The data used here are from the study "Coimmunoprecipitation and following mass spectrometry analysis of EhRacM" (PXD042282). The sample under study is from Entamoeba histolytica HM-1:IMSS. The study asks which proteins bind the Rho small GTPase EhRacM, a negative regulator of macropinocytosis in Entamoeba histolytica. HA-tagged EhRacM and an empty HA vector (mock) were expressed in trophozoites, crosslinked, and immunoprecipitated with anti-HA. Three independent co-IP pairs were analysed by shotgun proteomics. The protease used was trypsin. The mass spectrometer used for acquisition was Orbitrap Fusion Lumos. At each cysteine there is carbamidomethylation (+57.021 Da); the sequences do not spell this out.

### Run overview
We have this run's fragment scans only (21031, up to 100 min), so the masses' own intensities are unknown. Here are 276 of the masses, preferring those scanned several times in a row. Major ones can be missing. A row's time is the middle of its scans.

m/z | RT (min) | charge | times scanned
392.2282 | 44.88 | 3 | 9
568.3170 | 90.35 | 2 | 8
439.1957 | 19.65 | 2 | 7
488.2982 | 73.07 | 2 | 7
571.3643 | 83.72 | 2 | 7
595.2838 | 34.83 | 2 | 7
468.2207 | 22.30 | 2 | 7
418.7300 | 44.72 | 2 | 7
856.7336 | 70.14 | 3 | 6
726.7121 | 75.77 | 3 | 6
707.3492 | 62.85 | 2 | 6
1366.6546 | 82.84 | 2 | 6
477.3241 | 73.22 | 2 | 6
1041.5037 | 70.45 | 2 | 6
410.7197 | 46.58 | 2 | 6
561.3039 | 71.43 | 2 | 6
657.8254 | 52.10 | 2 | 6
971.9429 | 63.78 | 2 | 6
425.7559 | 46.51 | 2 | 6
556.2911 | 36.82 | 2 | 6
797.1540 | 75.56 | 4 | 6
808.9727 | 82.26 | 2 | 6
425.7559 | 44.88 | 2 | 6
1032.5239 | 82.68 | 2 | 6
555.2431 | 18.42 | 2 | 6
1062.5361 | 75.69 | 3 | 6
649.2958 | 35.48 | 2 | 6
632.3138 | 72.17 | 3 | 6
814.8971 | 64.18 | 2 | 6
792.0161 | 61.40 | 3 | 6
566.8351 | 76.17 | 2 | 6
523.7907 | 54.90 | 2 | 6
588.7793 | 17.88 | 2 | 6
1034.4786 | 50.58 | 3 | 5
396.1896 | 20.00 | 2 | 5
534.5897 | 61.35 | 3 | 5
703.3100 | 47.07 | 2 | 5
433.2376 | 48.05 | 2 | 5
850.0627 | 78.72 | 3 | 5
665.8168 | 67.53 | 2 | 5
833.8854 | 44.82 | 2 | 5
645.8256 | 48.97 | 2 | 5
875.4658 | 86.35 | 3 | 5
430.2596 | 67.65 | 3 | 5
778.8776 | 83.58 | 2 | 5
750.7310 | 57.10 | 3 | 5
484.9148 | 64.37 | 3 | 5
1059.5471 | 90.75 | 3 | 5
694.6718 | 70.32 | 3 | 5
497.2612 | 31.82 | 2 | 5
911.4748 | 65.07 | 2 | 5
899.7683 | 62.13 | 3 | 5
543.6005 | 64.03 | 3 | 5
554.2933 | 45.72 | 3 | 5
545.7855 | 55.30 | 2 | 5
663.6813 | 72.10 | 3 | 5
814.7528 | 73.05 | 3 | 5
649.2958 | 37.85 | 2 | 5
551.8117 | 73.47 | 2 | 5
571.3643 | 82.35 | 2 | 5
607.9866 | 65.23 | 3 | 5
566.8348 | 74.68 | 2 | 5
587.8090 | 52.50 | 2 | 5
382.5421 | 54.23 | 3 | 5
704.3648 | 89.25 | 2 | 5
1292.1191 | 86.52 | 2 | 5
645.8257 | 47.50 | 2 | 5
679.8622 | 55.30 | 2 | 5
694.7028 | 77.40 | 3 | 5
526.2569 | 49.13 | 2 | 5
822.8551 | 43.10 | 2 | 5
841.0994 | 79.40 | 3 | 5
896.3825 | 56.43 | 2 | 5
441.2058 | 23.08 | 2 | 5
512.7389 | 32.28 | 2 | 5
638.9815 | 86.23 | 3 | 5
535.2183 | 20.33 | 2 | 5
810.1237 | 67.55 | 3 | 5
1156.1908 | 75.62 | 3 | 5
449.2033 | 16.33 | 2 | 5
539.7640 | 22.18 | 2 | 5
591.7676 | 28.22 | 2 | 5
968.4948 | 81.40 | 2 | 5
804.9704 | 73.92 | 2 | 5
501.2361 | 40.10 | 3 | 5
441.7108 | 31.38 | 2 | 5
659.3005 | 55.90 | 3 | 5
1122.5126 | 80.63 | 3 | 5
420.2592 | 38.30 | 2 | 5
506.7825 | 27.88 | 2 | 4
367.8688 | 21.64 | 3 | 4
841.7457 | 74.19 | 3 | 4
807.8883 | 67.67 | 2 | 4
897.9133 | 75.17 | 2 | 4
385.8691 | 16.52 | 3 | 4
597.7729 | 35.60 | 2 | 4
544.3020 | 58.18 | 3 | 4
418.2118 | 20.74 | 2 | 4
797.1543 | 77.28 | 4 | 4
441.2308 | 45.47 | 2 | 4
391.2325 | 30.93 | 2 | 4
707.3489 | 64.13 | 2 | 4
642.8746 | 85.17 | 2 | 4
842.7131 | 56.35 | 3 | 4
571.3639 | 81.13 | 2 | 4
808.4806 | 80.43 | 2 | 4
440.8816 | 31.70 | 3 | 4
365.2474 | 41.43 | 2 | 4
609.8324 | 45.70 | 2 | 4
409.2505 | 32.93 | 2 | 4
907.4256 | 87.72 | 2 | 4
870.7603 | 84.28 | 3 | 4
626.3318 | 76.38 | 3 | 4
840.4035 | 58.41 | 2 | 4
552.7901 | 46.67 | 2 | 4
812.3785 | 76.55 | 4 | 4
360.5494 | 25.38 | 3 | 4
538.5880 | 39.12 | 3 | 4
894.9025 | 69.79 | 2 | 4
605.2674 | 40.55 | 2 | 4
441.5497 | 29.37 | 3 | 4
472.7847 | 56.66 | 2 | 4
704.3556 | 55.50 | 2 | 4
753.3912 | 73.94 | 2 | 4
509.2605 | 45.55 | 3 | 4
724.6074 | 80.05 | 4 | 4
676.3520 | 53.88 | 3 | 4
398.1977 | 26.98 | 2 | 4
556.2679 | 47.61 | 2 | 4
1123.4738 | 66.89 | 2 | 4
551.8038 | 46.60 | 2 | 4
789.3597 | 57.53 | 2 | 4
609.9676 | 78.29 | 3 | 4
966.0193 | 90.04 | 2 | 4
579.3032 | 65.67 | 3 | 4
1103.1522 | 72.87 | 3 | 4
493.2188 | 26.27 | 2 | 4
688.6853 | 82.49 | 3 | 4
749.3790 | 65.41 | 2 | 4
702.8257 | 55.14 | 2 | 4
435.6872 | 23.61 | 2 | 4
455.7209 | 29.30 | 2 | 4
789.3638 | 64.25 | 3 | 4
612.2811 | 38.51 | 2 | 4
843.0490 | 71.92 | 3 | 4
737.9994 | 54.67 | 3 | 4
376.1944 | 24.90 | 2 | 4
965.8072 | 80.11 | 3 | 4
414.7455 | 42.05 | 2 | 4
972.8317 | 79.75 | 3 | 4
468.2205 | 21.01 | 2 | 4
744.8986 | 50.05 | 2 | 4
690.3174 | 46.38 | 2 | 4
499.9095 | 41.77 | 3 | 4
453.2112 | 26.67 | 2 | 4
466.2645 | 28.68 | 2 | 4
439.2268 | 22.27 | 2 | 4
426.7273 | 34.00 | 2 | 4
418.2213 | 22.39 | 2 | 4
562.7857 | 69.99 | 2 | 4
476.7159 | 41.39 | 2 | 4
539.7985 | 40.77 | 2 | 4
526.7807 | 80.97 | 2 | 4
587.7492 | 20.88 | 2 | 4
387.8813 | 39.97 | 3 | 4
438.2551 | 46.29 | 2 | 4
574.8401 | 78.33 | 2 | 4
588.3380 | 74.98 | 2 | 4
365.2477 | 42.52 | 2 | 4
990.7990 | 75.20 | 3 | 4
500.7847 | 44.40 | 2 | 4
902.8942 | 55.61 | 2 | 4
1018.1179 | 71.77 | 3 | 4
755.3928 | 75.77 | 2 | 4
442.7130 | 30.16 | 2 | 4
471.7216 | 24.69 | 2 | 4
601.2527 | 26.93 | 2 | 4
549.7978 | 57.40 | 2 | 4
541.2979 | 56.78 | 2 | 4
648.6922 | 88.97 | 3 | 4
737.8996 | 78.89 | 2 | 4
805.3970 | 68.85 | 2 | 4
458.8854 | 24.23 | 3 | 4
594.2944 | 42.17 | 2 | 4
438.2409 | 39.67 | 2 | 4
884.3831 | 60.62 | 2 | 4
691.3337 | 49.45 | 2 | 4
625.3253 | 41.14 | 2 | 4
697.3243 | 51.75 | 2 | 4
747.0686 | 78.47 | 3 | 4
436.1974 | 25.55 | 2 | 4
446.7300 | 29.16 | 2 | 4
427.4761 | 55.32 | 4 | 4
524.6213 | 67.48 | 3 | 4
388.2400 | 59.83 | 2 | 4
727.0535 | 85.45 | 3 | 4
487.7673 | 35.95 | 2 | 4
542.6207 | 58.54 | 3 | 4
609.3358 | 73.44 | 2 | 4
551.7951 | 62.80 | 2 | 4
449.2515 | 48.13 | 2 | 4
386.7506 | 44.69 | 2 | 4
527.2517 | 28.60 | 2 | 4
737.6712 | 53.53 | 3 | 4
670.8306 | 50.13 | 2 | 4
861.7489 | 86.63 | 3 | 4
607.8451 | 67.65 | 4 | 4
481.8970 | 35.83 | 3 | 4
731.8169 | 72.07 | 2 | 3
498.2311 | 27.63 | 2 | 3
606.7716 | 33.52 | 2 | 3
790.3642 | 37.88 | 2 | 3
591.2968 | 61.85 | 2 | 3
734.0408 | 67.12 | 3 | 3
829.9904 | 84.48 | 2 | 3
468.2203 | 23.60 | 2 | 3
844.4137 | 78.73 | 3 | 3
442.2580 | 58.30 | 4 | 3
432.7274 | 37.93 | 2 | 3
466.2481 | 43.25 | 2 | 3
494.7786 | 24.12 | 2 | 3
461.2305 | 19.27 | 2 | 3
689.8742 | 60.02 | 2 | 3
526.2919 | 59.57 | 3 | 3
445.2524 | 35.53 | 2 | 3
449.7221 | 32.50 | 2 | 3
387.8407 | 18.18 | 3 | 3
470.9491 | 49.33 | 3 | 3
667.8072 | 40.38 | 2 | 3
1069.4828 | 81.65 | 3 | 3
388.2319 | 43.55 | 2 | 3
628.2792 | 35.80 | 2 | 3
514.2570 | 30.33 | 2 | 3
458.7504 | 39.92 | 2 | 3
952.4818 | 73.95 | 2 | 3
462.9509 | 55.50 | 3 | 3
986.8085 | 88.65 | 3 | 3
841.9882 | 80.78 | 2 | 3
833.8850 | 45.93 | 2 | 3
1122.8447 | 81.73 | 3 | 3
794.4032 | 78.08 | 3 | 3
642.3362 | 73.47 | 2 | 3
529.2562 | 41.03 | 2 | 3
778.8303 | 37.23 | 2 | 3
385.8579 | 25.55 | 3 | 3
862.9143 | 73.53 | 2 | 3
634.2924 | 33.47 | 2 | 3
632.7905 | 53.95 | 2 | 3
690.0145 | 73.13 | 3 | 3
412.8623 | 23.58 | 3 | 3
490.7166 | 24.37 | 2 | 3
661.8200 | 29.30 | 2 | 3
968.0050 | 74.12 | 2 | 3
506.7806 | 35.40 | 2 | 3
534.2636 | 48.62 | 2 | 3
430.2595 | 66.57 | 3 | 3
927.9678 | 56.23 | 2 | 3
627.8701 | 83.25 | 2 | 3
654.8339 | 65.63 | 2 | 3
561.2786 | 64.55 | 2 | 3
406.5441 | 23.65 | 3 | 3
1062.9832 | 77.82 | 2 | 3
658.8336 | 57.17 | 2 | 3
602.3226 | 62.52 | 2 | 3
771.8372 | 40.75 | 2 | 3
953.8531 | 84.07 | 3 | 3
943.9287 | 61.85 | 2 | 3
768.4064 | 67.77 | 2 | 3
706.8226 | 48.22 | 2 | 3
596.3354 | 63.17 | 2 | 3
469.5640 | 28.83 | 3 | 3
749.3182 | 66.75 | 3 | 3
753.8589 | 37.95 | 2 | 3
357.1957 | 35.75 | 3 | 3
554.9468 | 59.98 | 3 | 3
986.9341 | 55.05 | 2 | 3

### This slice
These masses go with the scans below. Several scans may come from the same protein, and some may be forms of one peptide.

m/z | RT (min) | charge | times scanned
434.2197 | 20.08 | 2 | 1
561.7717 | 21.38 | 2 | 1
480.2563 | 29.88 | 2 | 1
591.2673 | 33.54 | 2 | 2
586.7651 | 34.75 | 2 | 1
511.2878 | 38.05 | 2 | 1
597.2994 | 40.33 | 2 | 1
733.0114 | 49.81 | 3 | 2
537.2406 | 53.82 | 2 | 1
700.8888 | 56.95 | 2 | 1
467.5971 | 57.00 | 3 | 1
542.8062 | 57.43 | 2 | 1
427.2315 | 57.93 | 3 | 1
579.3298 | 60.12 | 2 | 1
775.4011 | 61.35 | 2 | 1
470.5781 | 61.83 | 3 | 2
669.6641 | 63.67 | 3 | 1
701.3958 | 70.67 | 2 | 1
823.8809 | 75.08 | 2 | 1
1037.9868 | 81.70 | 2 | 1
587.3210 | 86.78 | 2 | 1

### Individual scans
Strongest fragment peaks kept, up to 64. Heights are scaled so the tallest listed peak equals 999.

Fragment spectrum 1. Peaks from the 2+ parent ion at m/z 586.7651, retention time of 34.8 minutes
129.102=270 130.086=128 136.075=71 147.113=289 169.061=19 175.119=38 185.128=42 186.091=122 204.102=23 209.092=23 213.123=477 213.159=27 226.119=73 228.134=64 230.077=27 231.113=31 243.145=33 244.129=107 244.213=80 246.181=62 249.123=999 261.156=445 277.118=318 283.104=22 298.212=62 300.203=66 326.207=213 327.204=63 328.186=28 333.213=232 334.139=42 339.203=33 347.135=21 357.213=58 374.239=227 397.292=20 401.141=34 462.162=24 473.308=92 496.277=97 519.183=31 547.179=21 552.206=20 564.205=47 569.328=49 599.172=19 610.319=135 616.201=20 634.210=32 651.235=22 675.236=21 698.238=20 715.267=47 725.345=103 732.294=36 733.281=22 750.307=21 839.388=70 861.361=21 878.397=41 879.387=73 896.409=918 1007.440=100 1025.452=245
Fragment ions: a(2) 249.123, y(8) 896.409, b(2) 277.118, y(1) 147.113, y(1)-H2O 129.102, y(9) 1025.452, y(3) 333.213, y(5) 610.319, y(1)-NH3 130.086, y(6) 725.345, y(9)-H2O 1007.440, y(4) 496.277, y(8)-NH3 879.387, immonium Y 136.075, y(7) 839.388, y(2) 246.181, b(3) 334.139, y(8)-H2O 878.397, internal-GNDN 401.141, internal-ND 230.077
Candidates:
* FEGNDNYSVK (0.99)
From: Uncharacterized protein (EHI_049680, C4LUG9)

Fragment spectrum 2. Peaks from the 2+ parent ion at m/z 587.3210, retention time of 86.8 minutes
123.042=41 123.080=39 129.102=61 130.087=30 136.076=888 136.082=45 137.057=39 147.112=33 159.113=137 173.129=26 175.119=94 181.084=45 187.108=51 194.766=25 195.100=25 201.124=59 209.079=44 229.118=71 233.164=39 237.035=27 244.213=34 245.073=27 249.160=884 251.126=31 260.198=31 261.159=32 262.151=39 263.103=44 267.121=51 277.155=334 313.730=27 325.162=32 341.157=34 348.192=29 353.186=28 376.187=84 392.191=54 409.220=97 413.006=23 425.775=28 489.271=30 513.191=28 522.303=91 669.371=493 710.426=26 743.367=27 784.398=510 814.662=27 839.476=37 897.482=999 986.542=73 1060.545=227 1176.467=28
Fragment ions: y(7) 897.482, immonium Y 136.076, a(2) 249.160, y(6) 784.398, y(5) 669.371, b(2) 277.155, y(8) 1060.545, y(3) 409.220, y(1) 175.119, y(4) 522.303, internal-LDF 376.187, internal-LD 229.118, internal-LD-CO 201.124, y(3)-NH3 392.191, internal-DF 263.103, internal-FL-CO 233.164, y(2) 262.151, internal-FL 261.159, internal-LDFL 489.271, internal-LFS 348.192
Candidates:
* LYLDFLFSR (0.99)
From: Uncharacterized protein (EHI_049680, C4LUG9)

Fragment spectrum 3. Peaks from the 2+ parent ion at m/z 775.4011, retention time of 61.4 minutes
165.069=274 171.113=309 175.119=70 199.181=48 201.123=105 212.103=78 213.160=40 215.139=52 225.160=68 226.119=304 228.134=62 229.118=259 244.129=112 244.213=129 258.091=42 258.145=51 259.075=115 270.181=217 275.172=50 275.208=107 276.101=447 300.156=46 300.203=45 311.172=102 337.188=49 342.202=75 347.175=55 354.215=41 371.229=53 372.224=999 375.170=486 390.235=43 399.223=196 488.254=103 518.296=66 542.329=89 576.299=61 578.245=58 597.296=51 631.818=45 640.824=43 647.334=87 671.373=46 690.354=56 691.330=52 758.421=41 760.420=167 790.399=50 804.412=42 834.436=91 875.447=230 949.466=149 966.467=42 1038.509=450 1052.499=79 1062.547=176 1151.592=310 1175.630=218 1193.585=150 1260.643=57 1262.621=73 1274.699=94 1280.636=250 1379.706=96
Fragment ions: y(3) 372.224, b(3) 375.170, b(2) 276.101, y(10) 1175.630, y(9) 1062.547, y(8) 949.466, b(2)-NH3 259.075, b(4) 488.254, b(3)-CH4SO 311.172, y(11) 1274.699, y(7) 834.436, y(5) 542.329, b(2)-CH4SO 212.103, internal-LLD 342.202, a(3) 347.175, y(2)-NH3 258.145, y(2) 275.172, y(6) 671.373, internal-EGI 300.156, b(2)-H2O 258.091, y(3)-H2O 354.215
Candidates:
* M[Oxidation]QVLLDYEGIPQK (0.99)
From: Uncharacterized protein (EHI_049680, C4LUG9)

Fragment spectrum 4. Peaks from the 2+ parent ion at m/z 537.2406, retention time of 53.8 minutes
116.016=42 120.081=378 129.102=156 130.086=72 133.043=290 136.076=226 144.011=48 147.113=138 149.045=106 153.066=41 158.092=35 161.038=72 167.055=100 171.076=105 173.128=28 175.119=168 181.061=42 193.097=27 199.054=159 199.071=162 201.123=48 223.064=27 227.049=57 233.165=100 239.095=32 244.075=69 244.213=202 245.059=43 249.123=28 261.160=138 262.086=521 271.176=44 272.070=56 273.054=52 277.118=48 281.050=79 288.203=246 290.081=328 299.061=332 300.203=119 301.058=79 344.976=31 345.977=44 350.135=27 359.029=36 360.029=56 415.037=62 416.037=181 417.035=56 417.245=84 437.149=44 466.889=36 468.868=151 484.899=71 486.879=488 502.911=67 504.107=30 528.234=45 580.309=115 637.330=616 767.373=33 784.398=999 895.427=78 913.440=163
Fragment ions: y(6) 784.398, y(5) 637.330, a(2) 262.086, immonium F 120.081, b(2) 290.081, a(1) 133.043, y(2) 288.203, immonium Y 136.076, y(1) 175.119, y(7) 913.440, y(4) 580.309, y(3) 417.245, y(7)-H2O 895.427, b(2)-H2O 272.070, internal-EF 277.118, p-H2O²⁺ 528.234, y(2)-NH3 271.176, b(3) 437.149, y(1)-NH3 158.092, y(6)-NH3 767.373, internal-EF-CO 249.123, internal-GYE 350.135
Candidates:
* CEFGYELR (0.99)
From: CXXC-rich protein (EHI_090380, C4M8L4)

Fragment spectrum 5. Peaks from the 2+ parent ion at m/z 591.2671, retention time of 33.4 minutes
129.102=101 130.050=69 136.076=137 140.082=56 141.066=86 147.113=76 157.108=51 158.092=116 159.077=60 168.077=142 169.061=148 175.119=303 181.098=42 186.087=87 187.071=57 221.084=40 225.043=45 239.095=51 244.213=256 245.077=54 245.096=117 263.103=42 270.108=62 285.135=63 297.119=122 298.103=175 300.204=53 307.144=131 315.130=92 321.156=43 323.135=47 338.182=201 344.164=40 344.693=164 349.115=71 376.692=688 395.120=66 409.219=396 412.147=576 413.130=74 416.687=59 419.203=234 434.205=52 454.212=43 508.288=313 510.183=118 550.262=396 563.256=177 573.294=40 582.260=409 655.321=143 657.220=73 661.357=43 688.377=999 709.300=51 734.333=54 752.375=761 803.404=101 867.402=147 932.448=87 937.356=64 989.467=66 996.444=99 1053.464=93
Fragment ions: y(6)-CH4SO 688.377, y(6) 752.375, y(6)²⁺ 376.692, b(4)-H2O 412.147, p-H2O²⁺ 582.260, y(3) 409.219, y(4) 508.288, y(1) 175.119, y(2) 338.182, b(3)-NH3 298.103, y(6)-CH4SO²⁺ 344.693, b(2)-NH3 169.061, y(7) 867.402, y(5) 655.321, b(2)-H2O 168.077, immonium Y 136.076, b(3)-H2O 297.119, b(5)-NH3 510.183, internal-PM[Oxidation] 245.096, a(2) 158.092, y(7)-CH4SO 803.404, y(8) 996.444, y(9) 1053.464, b(3) 315.130, y(8)-CH4SO 932.448, b(2) 186.087, b(4)-NH3 413.130, b(6)-NH3 657.220, y(9)-CH4SO 989.467, internal-GE-CO 159.077, internal-GE 187.071, internal-ED 245.077, y(7)²⁺ 434.205, y(1)-H2O 157.108, y(2)-NH3 321.156, internal-PM[Oxidation]V 344.164
Candidates:
* QGEDPM[Oxidation]VAYR (0.99)
From: Uncharacterized protein (EHI_039330, C4M8C5)

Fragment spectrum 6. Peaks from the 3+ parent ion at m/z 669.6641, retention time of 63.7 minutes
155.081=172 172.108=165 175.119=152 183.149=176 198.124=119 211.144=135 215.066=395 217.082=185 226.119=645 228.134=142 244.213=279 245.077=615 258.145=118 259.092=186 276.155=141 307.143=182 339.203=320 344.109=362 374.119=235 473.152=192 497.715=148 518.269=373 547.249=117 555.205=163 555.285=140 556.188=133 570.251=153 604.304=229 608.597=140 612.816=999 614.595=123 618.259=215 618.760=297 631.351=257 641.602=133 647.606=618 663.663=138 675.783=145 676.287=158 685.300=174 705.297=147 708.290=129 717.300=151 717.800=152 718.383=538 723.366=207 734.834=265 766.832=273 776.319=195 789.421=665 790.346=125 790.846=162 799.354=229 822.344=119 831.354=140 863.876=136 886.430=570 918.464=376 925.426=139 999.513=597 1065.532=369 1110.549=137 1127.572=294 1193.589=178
Fragment ions: y(7) 789.421, y(6) 718.383, y(8) 918.464, y(4) 518.269, y(9) 1065.532, y(5) 631.351, internal-DEE 374.119, y(10) 1193.589, a(2) 172.108, b(5)-H2O 555.205, y(1) 175.119, b(8)-NH3 925.426, p-H2O³⁺ 663.663, b(5)-NH3 556.188
Candidates:
* QADEELKQFEASLNTQR (0.99)
From: Uncharacterized protein (EHI_039330, C4M8C5)
Probable co-eluting peptide: IPQIYSNFVEK, 2+, precursor 669.36. Ions: b(2) 211.144, y(2) 276.155, b(3) 339.203, y(6) 723.366, y(7) 886.430, y(8) 999.513, y(9) 1127.572

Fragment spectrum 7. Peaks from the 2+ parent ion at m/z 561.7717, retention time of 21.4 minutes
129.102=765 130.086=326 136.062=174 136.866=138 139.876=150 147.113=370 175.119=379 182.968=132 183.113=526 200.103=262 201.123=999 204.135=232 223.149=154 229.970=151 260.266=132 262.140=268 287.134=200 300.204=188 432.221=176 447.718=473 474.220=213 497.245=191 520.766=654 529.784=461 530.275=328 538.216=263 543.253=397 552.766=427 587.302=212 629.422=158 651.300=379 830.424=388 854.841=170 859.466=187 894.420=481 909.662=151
Fragment ions: a(2) 201.123, y(1)-H2O 129.102, y(7) 894.420, y(7)²⁺ 447.718, p-H2O²⁺ 552.766, y(7)-CH4SO 830.424, y(5) 651.300, y(1) 147.113, y(1)-NH3 130.086, y(2) 262.140, y(4) 538.216, y(4)-CH4SO 474.220, y(5)-CH4SO 587.302, y(8)²⁺ 497.245
Candidates:
* EVDKLM[Oxidation]EDK (0.95)
From: Uncharacterized protein (EHI_049680, C4LUG9)

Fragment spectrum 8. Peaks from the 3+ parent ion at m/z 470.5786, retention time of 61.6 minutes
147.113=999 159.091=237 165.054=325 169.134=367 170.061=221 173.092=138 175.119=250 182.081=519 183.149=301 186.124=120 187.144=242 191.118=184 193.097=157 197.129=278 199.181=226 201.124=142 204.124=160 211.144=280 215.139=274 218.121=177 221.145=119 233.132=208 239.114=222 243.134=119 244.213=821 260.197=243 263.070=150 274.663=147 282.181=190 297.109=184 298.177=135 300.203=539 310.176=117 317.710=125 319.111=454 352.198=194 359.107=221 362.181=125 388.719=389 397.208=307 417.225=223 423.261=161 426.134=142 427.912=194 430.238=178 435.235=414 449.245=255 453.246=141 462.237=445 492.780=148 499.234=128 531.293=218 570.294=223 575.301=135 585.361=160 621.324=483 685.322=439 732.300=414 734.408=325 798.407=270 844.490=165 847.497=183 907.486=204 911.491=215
Fragment ions: y(1) 147.113, y(5)-CH4SO 621.324, y(5) 685.322, b(4)-CH4SO 435.235, y(6)-CH4SO 734.408, b(2)-CH4SO 197.129, y(6) 798.407, p-CH4SO³⁺ 449.245, y(2) 260.197, y(4) 570.294, y(7) 911.491, a(2) 233.132, y(7)-CH4SO 847.497, y(3) 423.261, y(9)²⁺ 575.301, b(3)-CH4SO 298.177, b(4) 499.234
Candidates:
* M[Oxidation]ITHLIDM[Oxidation]YIK (0.99)
From: Uncharacterized protein (EHI_049680, C4LUG9)

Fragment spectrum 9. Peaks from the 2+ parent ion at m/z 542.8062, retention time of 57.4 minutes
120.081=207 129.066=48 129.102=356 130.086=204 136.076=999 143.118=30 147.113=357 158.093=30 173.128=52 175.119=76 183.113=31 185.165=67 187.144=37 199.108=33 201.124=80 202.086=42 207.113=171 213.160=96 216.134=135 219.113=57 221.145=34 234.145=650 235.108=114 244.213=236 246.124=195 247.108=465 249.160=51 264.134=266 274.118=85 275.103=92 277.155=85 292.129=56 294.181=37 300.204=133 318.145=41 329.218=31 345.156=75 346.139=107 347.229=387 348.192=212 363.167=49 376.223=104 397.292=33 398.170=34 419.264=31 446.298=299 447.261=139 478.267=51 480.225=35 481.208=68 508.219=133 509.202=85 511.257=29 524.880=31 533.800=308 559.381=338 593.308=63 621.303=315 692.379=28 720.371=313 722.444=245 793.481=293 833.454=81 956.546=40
Fragment ions: immonium Y 136.076, y(2) 234.145, y(3) 347.229, y(1) 147.113, y(1)-H2O 129.102, y(5) 559.381, b(5)-H2O 621.303, b(6)-H2O 720.371, p-H2O²⁺ 533.800, y(4) 446.298, y(7) 793.481, a(2) 264.134, y(6) 722.444, internal-AYL 348.192, y(1)-NH3 130.086, internal-YA-CO 207.113, internal-AYLV 447.261, y(2)-H2O 216.134, b(4)-H2O 508.219, internal-YA 235.108, b(3)-NH3 346.139, internal-YLV 376.223, internal-LV 213.160, b(2)-NH3 275.103, b(2)-H2O 274.118, internal-YL 277.155, b(4)-NH3 509.202, b(7)-H2O 833.454, internal-IS 201.124, b(3)-H2O 345.156, internal-LV-CO 185.165, b(2) 292.129, internal-IS-CO 173.128, internal-YL-CO 249.160, b(3) 363.167, y(8) 956.546, internal-YAY 398.170, internal-IS-H2O 183.113, y(3)-H2O 329.218, internal-YAYL 511.257
Candidates:
* QYAYLVISK (0.99)
From: Uncharacterized protein (EHI_049680, C4LUG9)

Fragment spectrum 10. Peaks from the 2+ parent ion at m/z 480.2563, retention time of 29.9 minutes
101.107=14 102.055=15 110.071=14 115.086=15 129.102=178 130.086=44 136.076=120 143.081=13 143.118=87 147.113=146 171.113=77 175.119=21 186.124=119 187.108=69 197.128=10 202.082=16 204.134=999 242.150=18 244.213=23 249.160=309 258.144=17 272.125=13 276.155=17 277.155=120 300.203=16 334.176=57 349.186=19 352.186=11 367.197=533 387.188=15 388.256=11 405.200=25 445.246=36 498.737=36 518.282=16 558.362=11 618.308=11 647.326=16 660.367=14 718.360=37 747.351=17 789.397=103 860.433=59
Fragment ions: y(1)-H2O 129.102, y(1) 147.113, y(7) 789.397, a(2) 143.118, b(2) 171.113, y(8) 860.433, y(1)-NH3 130.086, y(6) 718.360, y(3) 405.200, b(3) 242.150, y(2)-H2O 258.144, y(2) 276.155, y(5) 647.326, y(4) 518.282, immonium E 102.055, y(3)-H2O 387.188, immonium K 101.107
Candidates:
* VAAAEIEEK (0.99)
From: Uncharacterized protein (EHI_039330, C4M8C5)

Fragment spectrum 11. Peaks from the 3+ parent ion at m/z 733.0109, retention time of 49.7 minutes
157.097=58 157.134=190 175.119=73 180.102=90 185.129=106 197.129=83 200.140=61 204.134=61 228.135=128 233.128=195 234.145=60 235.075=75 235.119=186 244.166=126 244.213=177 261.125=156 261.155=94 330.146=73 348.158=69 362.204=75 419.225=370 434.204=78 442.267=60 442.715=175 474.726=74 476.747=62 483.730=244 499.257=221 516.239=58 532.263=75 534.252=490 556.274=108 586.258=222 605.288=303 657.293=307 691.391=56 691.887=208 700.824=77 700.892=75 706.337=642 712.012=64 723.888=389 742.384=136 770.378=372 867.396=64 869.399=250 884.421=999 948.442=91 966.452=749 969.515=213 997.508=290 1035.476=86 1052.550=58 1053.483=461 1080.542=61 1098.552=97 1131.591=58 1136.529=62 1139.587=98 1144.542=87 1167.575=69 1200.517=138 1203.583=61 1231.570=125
Fragment ions: b(8) 884.421, y(10) 966.452, y(8) 706.337, y(6) 534.252, y(11) 1053.483, b(7) 770.378, y(5) 419.225, b(6) 657.293, y(7) 605.288, b(9) 997.508, y(9) 869.399, y(10)²⁺ 483.730, b(5) 586.258, b(9)²⁺ 499.257, a(9) 969.515, internal-AL-CO 157.134, b(8)²⁺ 442.715, internal-LM[Oxidation] 261.125, y(12) 1200.517, a(7) 742.384, internal-LN 228.135, b(11) 1231.570, internal-AL 185.129, y(3) 261.155, y(10)-H2O 948.442, b(10) 1144.542, y(11)-H2O 1035.476, b(8)-NH3²⁺ 434.204, internal-M[Oxidation]S 235.075, y(4) 362.204, y(10)-H2O²⁺ 474.726, internal-LM[Oxidation]S-H2O 330.146, internal-LM[Oxidation]S 348.158, b(11)-CH4SO 1167.575, b(8)-NH3 867.396, y(2) 204.134, b(10)-CH4SO 1080.542, internal-LN-CO 200.140, a(11) 1203.583, y(6)-H2O 516.239
Candidates:
* GRENEALNLM[Oxidation]SPYTAN[Deamidated]GTGGK (0.99)
From: Uncharacterized protein (EHI_049680, C4LUG9)

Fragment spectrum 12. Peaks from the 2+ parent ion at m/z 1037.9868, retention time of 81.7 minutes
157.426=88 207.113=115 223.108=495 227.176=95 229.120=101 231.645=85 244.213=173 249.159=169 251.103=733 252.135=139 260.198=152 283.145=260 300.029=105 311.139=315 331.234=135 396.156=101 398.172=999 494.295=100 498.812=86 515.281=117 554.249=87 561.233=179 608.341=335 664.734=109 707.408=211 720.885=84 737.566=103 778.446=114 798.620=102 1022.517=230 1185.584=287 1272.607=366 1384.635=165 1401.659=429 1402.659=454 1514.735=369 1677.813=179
Fragment ions: b(3) 398.172, b(2) 251.103, a(2) 223.108, y(12) isotope 1402.659, y(12) 1401.659, y(13) 1514.735, y(11) 1272.607, y(5) 608.341, internal-YF 311.139, y(10) 1185.584, internal-YF-CO 283.145, y(9) 1022.517, y(6) 707.408, y(14) 1677.813, b(4) 561.233, y(12)-NH3 1384.635, y(2) 260.198, y(3) 331.234, y(7) 778.446, y(4) 494.295
Candidates:
* SYFYIESYDEAVNYALK (0.99)
From: Uncharacterized protein (EHI_049680, C4LUG9)

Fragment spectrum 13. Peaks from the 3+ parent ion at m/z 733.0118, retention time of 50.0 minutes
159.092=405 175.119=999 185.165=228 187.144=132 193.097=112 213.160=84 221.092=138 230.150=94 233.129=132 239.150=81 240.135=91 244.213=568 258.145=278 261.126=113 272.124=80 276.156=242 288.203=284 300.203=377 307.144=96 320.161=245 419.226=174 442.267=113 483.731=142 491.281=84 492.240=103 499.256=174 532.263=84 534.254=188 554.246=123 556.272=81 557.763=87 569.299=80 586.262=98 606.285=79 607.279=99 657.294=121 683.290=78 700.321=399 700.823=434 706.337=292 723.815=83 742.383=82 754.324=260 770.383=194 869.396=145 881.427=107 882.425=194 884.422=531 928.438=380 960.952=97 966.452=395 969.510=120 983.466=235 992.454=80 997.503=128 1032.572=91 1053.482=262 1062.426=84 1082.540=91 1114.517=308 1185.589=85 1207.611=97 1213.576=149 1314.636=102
Same precursor as scan 11 and at about the same time. The peaks in common include that scan's b(9)²⁺, y(5), y(6), y(8), y(9), y(10), y(10)²⁺ and y(11).
Fragment ions: b(8) 884.422, y(10) 966.452, y(8) 706.337, y(11) 1053.482, b(7) 770.383, y(6) 534.254, b(9)²⁺ 499.256, y(5) 419.226, b(11)-H2O 1213.576, y(9) 869.396, y(10)²⁺ 483.731, b(9) 997.503, b(6) 657.294, a(9) 969.510, b(11)-H2O²⁺ 607.279, b(5) 586.262, a(7) 742.383, y(19)²⁺ 992.454
Candidates:
* GRENEALNLM[Oxidation]SPYTAN[Deamidated]GTGGK (0.99)
From: Uncharacterized protein (EHI_049680, C4LUG9)

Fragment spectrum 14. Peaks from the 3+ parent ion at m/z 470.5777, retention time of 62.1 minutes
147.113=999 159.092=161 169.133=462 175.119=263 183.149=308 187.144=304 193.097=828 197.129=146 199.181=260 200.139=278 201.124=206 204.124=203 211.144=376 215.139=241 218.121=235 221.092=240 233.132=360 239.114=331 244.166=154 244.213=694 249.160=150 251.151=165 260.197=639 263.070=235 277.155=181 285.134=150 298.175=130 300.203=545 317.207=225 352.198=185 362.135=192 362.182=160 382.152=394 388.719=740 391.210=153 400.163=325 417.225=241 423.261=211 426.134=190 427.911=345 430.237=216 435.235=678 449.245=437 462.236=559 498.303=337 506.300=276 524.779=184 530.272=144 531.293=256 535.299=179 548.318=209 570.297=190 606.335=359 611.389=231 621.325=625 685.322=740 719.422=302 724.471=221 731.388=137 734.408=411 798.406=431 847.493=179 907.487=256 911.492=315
The same precursor as scan 8. The peaks in common include scan 8's y(1), y(2), y(3), y(4), y(5), y(6) and y(7).
Fragment ions: y(1) 147.113, y(5) 685.322, b(4)-CH4SO 435.235, y(2) 260.197, y(5)-CH4SO 621.325, p-CH4SO³⁺ 449.245, y(6) 798.406, y(6)-CH4SO 734.408, a(2) 233.132, y(7) 911.492, y(4)-CH4SO 506.300, y(3) 423.261, b(5)-CH4SO 548.318, y(4) 570.297, y(8)²⁺ 524.779, y(7)-CH4SO 847.493, b(2)-CH4SO 197.129, b(3)-CH4SO 298.175
Candidates:
* M[Oxidation]ITHLIDM[Oxidation]YIK (0.99)
From: Uncharacterized protein (EHI_049680, C4LUG9)

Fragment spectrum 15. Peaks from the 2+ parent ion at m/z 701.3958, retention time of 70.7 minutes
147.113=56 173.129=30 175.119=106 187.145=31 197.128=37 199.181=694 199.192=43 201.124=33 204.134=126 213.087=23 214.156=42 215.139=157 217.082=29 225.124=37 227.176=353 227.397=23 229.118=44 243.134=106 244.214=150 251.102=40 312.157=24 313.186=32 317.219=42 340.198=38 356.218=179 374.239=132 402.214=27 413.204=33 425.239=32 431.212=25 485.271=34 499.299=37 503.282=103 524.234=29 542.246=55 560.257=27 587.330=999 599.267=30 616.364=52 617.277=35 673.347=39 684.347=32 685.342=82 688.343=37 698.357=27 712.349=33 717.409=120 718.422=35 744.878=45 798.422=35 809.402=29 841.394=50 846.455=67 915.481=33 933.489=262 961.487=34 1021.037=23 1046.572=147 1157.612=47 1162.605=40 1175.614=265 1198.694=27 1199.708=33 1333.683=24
Fragment ions: a(2) 199.181, b(2) 227.176, y(11) 1175.614, y(9) 933.489, b(3) 356.218, internal-TI 215.139, y(10) 1046.572, y(4) 374.239, y(2) 204.134, y(7) 717.409, internal-IE 243.134, y(5) 503.282, y(8) 846.455, y(1) 147.113, y(6) 616.364, y(11)-H2O 1157.612, y(3) 317.219, internal-TI-H2O 197.128, internal-IE-H2O 225.124, y(5)-H2O 485.271, y(9)-H2O 915.481, internal-LS 201.124, internal-TI-CO 187.145, internal-LS-CO 173.129, internal-SE 217.082, internal-LSET 431.212
Candidates:
* LIELSETIEGIGK (0.99)
From: Uncharacterized protein (EHI_049680, C4LUG9)

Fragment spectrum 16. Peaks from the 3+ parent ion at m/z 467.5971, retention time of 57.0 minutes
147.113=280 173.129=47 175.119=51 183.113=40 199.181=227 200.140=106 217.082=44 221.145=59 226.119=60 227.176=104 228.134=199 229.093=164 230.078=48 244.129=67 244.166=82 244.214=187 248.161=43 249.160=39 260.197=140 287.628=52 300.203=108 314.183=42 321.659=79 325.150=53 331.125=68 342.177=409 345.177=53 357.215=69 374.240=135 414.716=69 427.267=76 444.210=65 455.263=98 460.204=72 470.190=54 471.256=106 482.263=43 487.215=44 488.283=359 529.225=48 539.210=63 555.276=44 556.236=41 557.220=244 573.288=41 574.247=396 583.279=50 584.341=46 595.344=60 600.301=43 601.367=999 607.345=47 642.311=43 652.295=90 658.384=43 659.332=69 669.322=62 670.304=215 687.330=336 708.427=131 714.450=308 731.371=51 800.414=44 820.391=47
Fragment ions: y(5) 601.367, internal-LNN 342.177, b(5) 574.247, y(4) 488.283, b(6) 687.330, y(6) 714.450, y(1) 147.113, b(5)-NH3 557.220, internal-LL-CO 199.181, b(6)-NH3 670.304, internal-NL 228.134, internal-NN 229.093, y(2) 260.197, y(3) 374.240, y(4)-NH3 471.256, internal-NL-CO 200.140, internal-LL 227.176, internal-LLNN 455.263, b(4) 460.204, a(6) 659.332, y(3)-NH3 357.215, internal-TDN 331.125, b(2) 244.129, internal-TDNL 444.210, b(6)-H2O 669.322, b(2)-H2O 226.119, b(3) 345.177, b(5)²⁺ 287.628, internal-DN 230.078, y(5)-NH3 584.341, internal-TD 217.082, b(7) 800.414, b(5)-H2O 556.236
Candidates:
* DKTDNLLLNNIK (0.99)
From: Uncharacterized protein (EHI_049680, C4LUG9)

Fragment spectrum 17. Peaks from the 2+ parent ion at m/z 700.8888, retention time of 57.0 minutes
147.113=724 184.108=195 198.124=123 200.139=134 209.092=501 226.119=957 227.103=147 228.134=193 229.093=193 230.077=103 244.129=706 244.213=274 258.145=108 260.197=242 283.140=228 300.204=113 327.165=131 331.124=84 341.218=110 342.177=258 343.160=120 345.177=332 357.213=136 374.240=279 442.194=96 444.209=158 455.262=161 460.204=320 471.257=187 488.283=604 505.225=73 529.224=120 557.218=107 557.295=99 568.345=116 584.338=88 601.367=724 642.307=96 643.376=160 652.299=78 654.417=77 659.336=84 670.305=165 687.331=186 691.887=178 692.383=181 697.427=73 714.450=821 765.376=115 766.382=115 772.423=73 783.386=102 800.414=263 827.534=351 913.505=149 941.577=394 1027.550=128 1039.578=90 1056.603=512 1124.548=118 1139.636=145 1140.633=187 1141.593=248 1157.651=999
The same neutral mass as scan 16, at another charge and at about the same time. The peaks in common include that scan's b(6), b(7), y(1), y(2), y(3), y(4), y(5) and y(6).
Fragment ions: y(10) 1157.651, b(2)-H2O 226.119, y(6) 714.450, y(1) 147.113, y(5) 601.367, b(2) 244.129, y(4) 488.283, y(9) 1056.603, y(8) 941.577, y(7) 827.534, b(3) 345.177, b(4) 460.204, y(3) 374.240, b(7) 800.414, internal-LNN 342.177, b(10) 1141.593, y(2) 260.197, internal-NN 229.093, internal-NL 228.134, y(10)-NH3 1140.633, y(4)-NH3 471.257, b(6) 687.331, p-NH3²⁺ 692.383, p-H2O²⁺ 691.887, b(6)-NH3 670.305, internal-LLNN 455.262, y(11)²⁺ 643.376, internal-TDNL 444.209, b(8) 913.505, b(2)-NH3 227.103, y(10)-H2O 1139.636, y(3)-NH3 357.213, internal-NL-CO 200.139, b(3)-H2O 327.165, b(9) 1027.550, internal-DNL 343.160, b(10)-NH3 1124.548, internal-NLL 341.218, b(5)-NH3 557.218, internal-DN 230.077, b(7)-NH3 783.386, b(4)-H2O 442.194, y(9)-NH3 1039.578, y(5)-NH3 584.338, internal-TDN 331.124, a(6) 659.336, y(6)-NH3 697.427, a(7) 772.423
Candidates:
* DKTDNLLLNNIK (0.99)
From: Uncharacterized protein (EHI_049680, C4LUG9)

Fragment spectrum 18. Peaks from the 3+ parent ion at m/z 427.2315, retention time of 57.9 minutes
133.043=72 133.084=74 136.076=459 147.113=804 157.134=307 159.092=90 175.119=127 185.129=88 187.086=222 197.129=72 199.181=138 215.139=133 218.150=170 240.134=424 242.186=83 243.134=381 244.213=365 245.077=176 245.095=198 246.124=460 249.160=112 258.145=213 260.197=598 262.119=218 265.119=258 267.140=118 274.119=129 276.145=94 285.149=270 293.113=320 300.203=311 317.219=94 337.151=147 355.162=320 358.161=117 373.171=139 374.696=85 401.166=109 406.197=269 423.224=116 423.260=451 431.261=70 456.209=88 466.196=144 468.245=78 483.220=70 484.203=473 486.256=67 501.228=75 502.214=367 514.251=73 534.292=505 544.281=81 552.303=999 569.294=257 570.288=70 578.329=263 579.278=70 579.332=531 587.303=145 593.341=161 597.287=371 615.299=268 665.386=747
Fragment ions: y(4) 552.303, y(1) 147.113, y(5) 665.386, y(2) 260.197, y(4)-H2O 534.292, b(4)-H2O 484.203, immonium Y 136.076, y(3) 423.260, b(2)-H2O 240.134, internal-EI 243.134, b(5)-H2O 597.287, b(4) 502.214, internal-EY 293.113, b(3)-H2O 355.162, internal-IEY 406.197, b(5) 615.299, internal-EY-CO 265.119, b(2) 258.145, internal-DE 245.077, a(5) 587.303, b(3) 373.171, internal-EI-CO 215.139, internal-DEI 358.161, y(2)-H2O 242.186, internal-KDEI 486.256
Candidates:
* EKDEIIEYLK (0.99)
From: Uncharacterized protein (EHI_049680, C4LUG9)

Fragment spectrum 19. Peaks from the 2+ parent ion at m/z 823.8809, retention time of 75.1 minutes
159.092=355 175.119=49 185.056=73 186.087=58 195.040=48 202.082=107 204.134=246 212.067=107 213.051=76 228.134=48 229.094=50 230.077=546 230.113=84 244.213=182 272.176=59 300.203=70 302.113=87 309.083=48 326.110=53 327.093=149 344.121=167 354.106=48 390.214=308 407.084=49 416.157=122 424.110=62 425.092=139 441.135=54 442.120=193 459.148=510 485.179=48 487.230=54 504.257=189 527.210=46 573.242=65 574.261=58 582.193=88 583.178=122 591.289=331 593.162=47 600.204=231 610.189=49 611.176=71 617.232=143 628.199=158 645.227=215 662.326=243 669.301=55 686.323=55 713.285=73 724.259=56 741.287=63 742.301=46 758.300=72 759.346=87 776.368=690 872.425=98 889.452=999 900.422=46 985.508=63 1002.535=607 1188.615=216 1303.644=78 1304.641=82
Fragment ions: y(8) 889.452, y(7) 776.368, y(9) 1002.535, b(2) 230.077, b(4) 459.148, immonium W 159.092, y(5) 591.289, y(3) 390.214, y(2) 204.134, y(6) 662.326, y(10) 1188.615, b(5) 645.227, b(4)-NH3 442.120, y(4) 504.257, b(3) 344.121, b(5)-NH3 628.199, b(3)-NH3 327.093, a(5) 617.232, internal-NDW 416.157, b(2)-H2O 212.067, a(2) 202.082, y(8)-NH3 872.425, y(7)-NH3 759.346, internal-DW 302.113, y(11) isotope 1304.641, y(11) 1303.644, b(2)-NH3 213.051, b(6)-NH3 741.287, y(9)-NH3 985.508, y(5)-NH3 574.261, internal-NA 186.087, b(4)-H2O 441.135, y(4)-NH3 487.230, b(3)-H2O 326.110, internal-NN 229.094, internal-IN 228.134
Candidates:
* DNNDWIINASNWGK (0.99)
From: Uncharacterized protein (EHI_049680, C4LUG9)

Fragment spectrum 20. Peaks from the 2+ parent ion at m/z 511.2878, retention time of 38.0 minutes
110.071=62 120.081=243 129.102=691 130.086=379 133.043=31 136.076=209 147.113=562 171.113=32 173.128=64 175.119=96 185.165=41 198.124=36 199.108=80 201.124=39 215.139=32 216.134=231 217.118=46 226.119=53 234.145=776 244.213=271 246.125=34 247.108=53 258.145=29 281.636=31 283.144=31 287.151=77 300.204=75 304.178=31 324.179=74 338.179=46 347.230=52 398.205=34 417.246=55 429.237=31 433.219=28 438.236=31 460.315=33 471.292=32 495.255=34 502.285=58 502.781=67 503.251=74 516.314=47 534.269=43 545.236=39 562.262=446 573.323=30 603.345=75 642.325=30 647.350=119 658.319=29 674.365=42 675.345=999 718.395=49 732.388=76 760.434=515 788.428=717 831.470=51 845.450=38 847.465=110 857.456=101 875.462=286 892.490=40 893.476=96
Fragment ions: b(5) 675.345, y(2) 234.145, b(6) 788.428, y(1)-H2O 129.102, y(1) 147.113, a(6) 760.434, b(4) 562.262, y(1)-NH3 130.086, b(7) 875.462, immonium F 120.081, y(2)-H2O 216.134, a(5) 647.350, a(7) 847.465, b(7)-H2O 857.456, b(2)-NH3 287.151, p-NH3²⁺ 502.781, internal-IS-CO 173.128, p-H2O²⁺ 502.285, y(3) 347.230, y(6) 718.395, y(2)-NH3 217.118, b(5)²⁺ 338.179, a(4) 534.269, b(4)-NH3 545.236, internal-IS 201.124, y(4) 460.315, b(4)²⁺ 281.636, b(7)²⁺ 438.236, b(2) 304.178, b(5)-NH3 658.319, b(3) 433.219
Candidates:
* FREELISK (0.99)
From: Uncharacterized protein (EHI_049680, C4LUG9)

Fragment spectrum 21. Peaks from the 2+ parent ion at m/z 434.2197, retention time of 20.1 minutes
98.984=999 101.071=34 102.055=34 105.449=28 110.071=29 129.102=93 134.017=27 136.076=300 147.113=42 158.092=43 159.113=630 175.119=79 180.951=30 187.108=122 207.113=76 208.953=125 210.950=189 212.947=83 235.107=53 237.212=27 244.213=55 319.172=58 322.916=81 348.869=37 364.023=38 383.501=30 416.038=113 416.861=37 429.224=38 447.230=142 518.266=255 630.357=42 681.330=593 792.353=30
Fragment ions: a(2) 159.113, y(6) 681.330, immonium Y 136.076, y(5) 518.266, y(4) 447.230, b(2) 187.108, y(1) 175.119, internal-YA-CO 207.113, y(3) 319.172, internal-YA 235.107, y(1)-NH3 158.092, y(4)-H2O 429.224, immonium Q 101.071
Candidates:
* SVYAQSGR (0.99)
From: Uncharacterized protein (EHI_049680, C4LUG9)

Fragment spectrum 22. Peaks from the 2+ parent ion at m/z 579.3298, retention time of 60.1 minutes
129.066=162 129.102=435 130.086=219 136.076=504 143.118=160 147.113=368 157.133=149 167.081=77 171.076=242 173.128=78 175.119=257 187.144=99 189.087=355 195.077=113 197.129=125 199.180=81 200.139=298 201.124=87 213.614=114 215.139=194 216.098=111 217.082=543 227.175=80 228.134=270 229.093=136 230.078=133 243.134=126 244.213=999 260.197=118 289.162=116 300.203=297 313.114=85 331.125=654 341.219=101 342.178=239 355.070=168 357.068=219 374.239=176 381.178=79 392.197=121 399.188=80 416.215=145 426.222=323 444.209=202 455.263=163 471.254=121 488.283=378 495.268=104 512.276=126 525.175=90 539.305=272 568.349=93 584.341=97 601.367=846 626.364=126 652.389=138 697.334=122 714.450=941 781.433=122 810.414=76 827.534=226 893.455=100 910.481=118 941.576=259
Compared with scan 17, the neutral mass is about 243.12 Da lighter. The peaks in common include that scan's y(1), y(2), y(3), y(4), y(5), y(6), y(7) and y(8). Shifted by that mass: that scan's b(4) to 217.082 (b(2) here), b(6) to 444.209 (b(4) here).
Fragment ions: y(6) 714.450, y(5) 601.367, b(3) 331.125, b(2) 217.082, y(1)-H2O 129.102, y(4) 488.283, y(1) 147.113, a(2) 189.087, y(8) 941.576, internal-LNN 342.178, y(7) 827.534, y(1)-NH3 130.086, b(4) 444.209, y(3) 374.239, internal-LLNN 455.263, a(4) 416.215, y(4)-NH3 471.254, y(2) 260.197, internal-NLL 341.219, y(5)-NH3 584.341, b(3)-H2O 313.114
Candidates:
* TDNLLLNNIK (0.99)
From: Uncharacterized protein (EHI_049680, C4LUG9)
Probable co-eluting peptide: EM[Oxidation]EHLENNM[Oxidation]ELEEILHNR, 4+, precursor 578.76. Ions: y(1) 175.119, y(2) 289.162, y(3) 426.222, y(4) 539.305, y(5) 652.389, y(6) 781.433

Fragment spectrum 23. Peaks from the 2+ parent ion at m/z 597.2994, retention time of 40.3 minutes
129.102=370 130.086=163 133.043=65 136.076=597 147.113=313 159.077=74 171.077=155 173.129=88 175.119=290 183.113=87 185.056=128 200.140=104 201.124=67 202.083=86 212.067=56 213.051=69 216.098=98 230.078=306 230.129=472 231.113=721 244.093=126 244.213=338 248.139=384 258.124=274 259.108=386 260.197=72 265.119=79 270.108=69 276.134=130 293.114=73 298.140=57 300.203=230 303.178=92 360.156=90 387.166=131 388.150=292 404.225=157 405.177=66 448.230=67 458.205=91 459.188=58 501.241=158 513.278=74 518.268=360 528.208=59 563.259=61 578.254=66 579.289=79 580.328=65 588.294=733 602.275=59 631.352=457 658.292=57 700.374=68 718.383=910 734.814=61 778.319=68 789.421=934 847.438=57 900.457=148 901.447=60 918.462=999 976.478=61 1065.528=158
Relative to scan 6, this peptide measures about 813.39 Da lighter. Recurring here: scan 6's y(1), y(4), y(5), y(6), y(7), y(8) and y(9).
Fragment ions: y(8) 918.462, y(7) 789.421, y(6) 718.383, p-H2O²⁺ 588.294, y(5) 631.352, b(2)-NH3 259.108, a(2) 248.139, y(4) 518.268, b(3)-NH3 388.150, y(1) 175.119, b(2)-H2O 258.124, y(9) 1065.528, y(4)-NH3 501.241, y(3) 404.225, y(8)-H2O 900.457, b(3)-H2O 387.166, b(2) 276.134, internal-NT 216.098, y(2) 303.178, b(4)-H2O 458.205, internal-SL-CO 173.129, internal-SL-H2O 183.113, internal-AS 159.077, y(6)-H2O 700.374, internal-SL 201.124, b(3) 405.177, b(4)-NH3 459.188
Candidates:
* QFEASLNTQR (0.99)
From: Uncharacterized protein (EHI_039330, C4M8C5)

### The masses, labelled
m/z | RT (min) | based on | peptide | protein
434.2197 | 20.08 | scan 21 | SVYAQSGR | Uncharacterized protein (C4LUG9)
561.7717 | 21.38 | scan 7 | EVDKLM[Oxidation]EDK | Uncharacterized protein (C4LUG9)
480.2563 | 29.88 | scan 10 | VAAAEIEEK | Uncharacterized protein (C4M8C5)
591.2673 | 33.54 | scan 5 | QGEDPM[Oxidation]VAYR | Uncharacterized protein (C4M8C5)
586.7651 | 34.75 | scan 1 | FEGNDNYSVK | Uncharacterized protein (C4LUG9)
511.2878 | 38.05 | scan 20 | FREELISK | Uncharacterized protein (C4LUG9)
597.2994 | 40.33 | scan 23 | QFEASLNTQR | Uncharacterized protein (C4M8C5)
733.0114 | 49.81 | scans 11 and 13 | GRENEALNLM[Oxidation]SPYTAN[Deamidated]GTGGK | Uncharacterized protein (C4LUG9)
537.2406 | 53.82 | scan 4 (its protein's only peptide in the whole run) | CEFGYELR | CXXC-rich protein (C4M8L4) (rests on one peptide)
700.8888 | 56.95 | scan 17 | DKTDNLLLNNIK | Uncharacterized protein (C4LUG9)
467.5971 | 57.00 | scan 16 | DKTDNLLLNNIK | Uncharacterized protein (C4LUG9)
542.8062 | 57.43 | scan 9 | QYAYLVISK | Uncharacterized protein (C4LUG9)
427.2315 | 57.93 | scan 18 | EKDEIIEYLK | Uncharacterized protein (C4LUG9)
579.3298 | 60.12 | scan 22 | TDNLLLNNIK | Uncharacterized protein (C4LUG9)
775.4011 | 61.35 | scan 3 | M[Oxidation]QVLLDYEGIPQK | Uncharacterized protein (C4LUG9)
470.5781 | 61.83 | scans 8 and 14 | M[Oxidation]ITHLIDM[Oxidation]YIK | Uncharacterized protein (C4LUG9)
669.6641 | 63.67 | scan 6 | QADEELKQFEASLNTQR | Uncharacterized protein (C4M8C5)
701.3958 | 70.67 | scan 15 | LIELSETIEGIGK | Uncharacterized protein (C4LUG9)
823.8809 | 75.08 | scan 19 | DNNDWIINASNWGK | Uncharacterized protein (C4LUG9)
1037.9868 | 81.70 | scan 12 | SYFYIESYDEAVNYALK | Uncharacterized protein (C4LUG9)
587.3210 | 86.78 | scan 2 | LYLDFLFSR | Uncharacterized protein (C4LUG9)

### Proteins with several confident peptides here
- Scans 1, 2, 3, 7, 8, 9, 11, 12, 13, 14, 15, 16, 17, 18, 19, 20, 21 and 22: 15 peptides of Uncharacterized protein (EHI_049680, C4LUG9). These scans cover residues 48-86, 93-113, 120-128, 167-176, 237-257, 274-294, 327-340 and 353-381 of its 909 residues.
- Scans 5, 6, 10 and 23: 4 peptides of Uncharacterized protein (EHI_039330, C4M8C5). These scans cover residues 478-486, 495-504 and 542-558 of its 586 residues.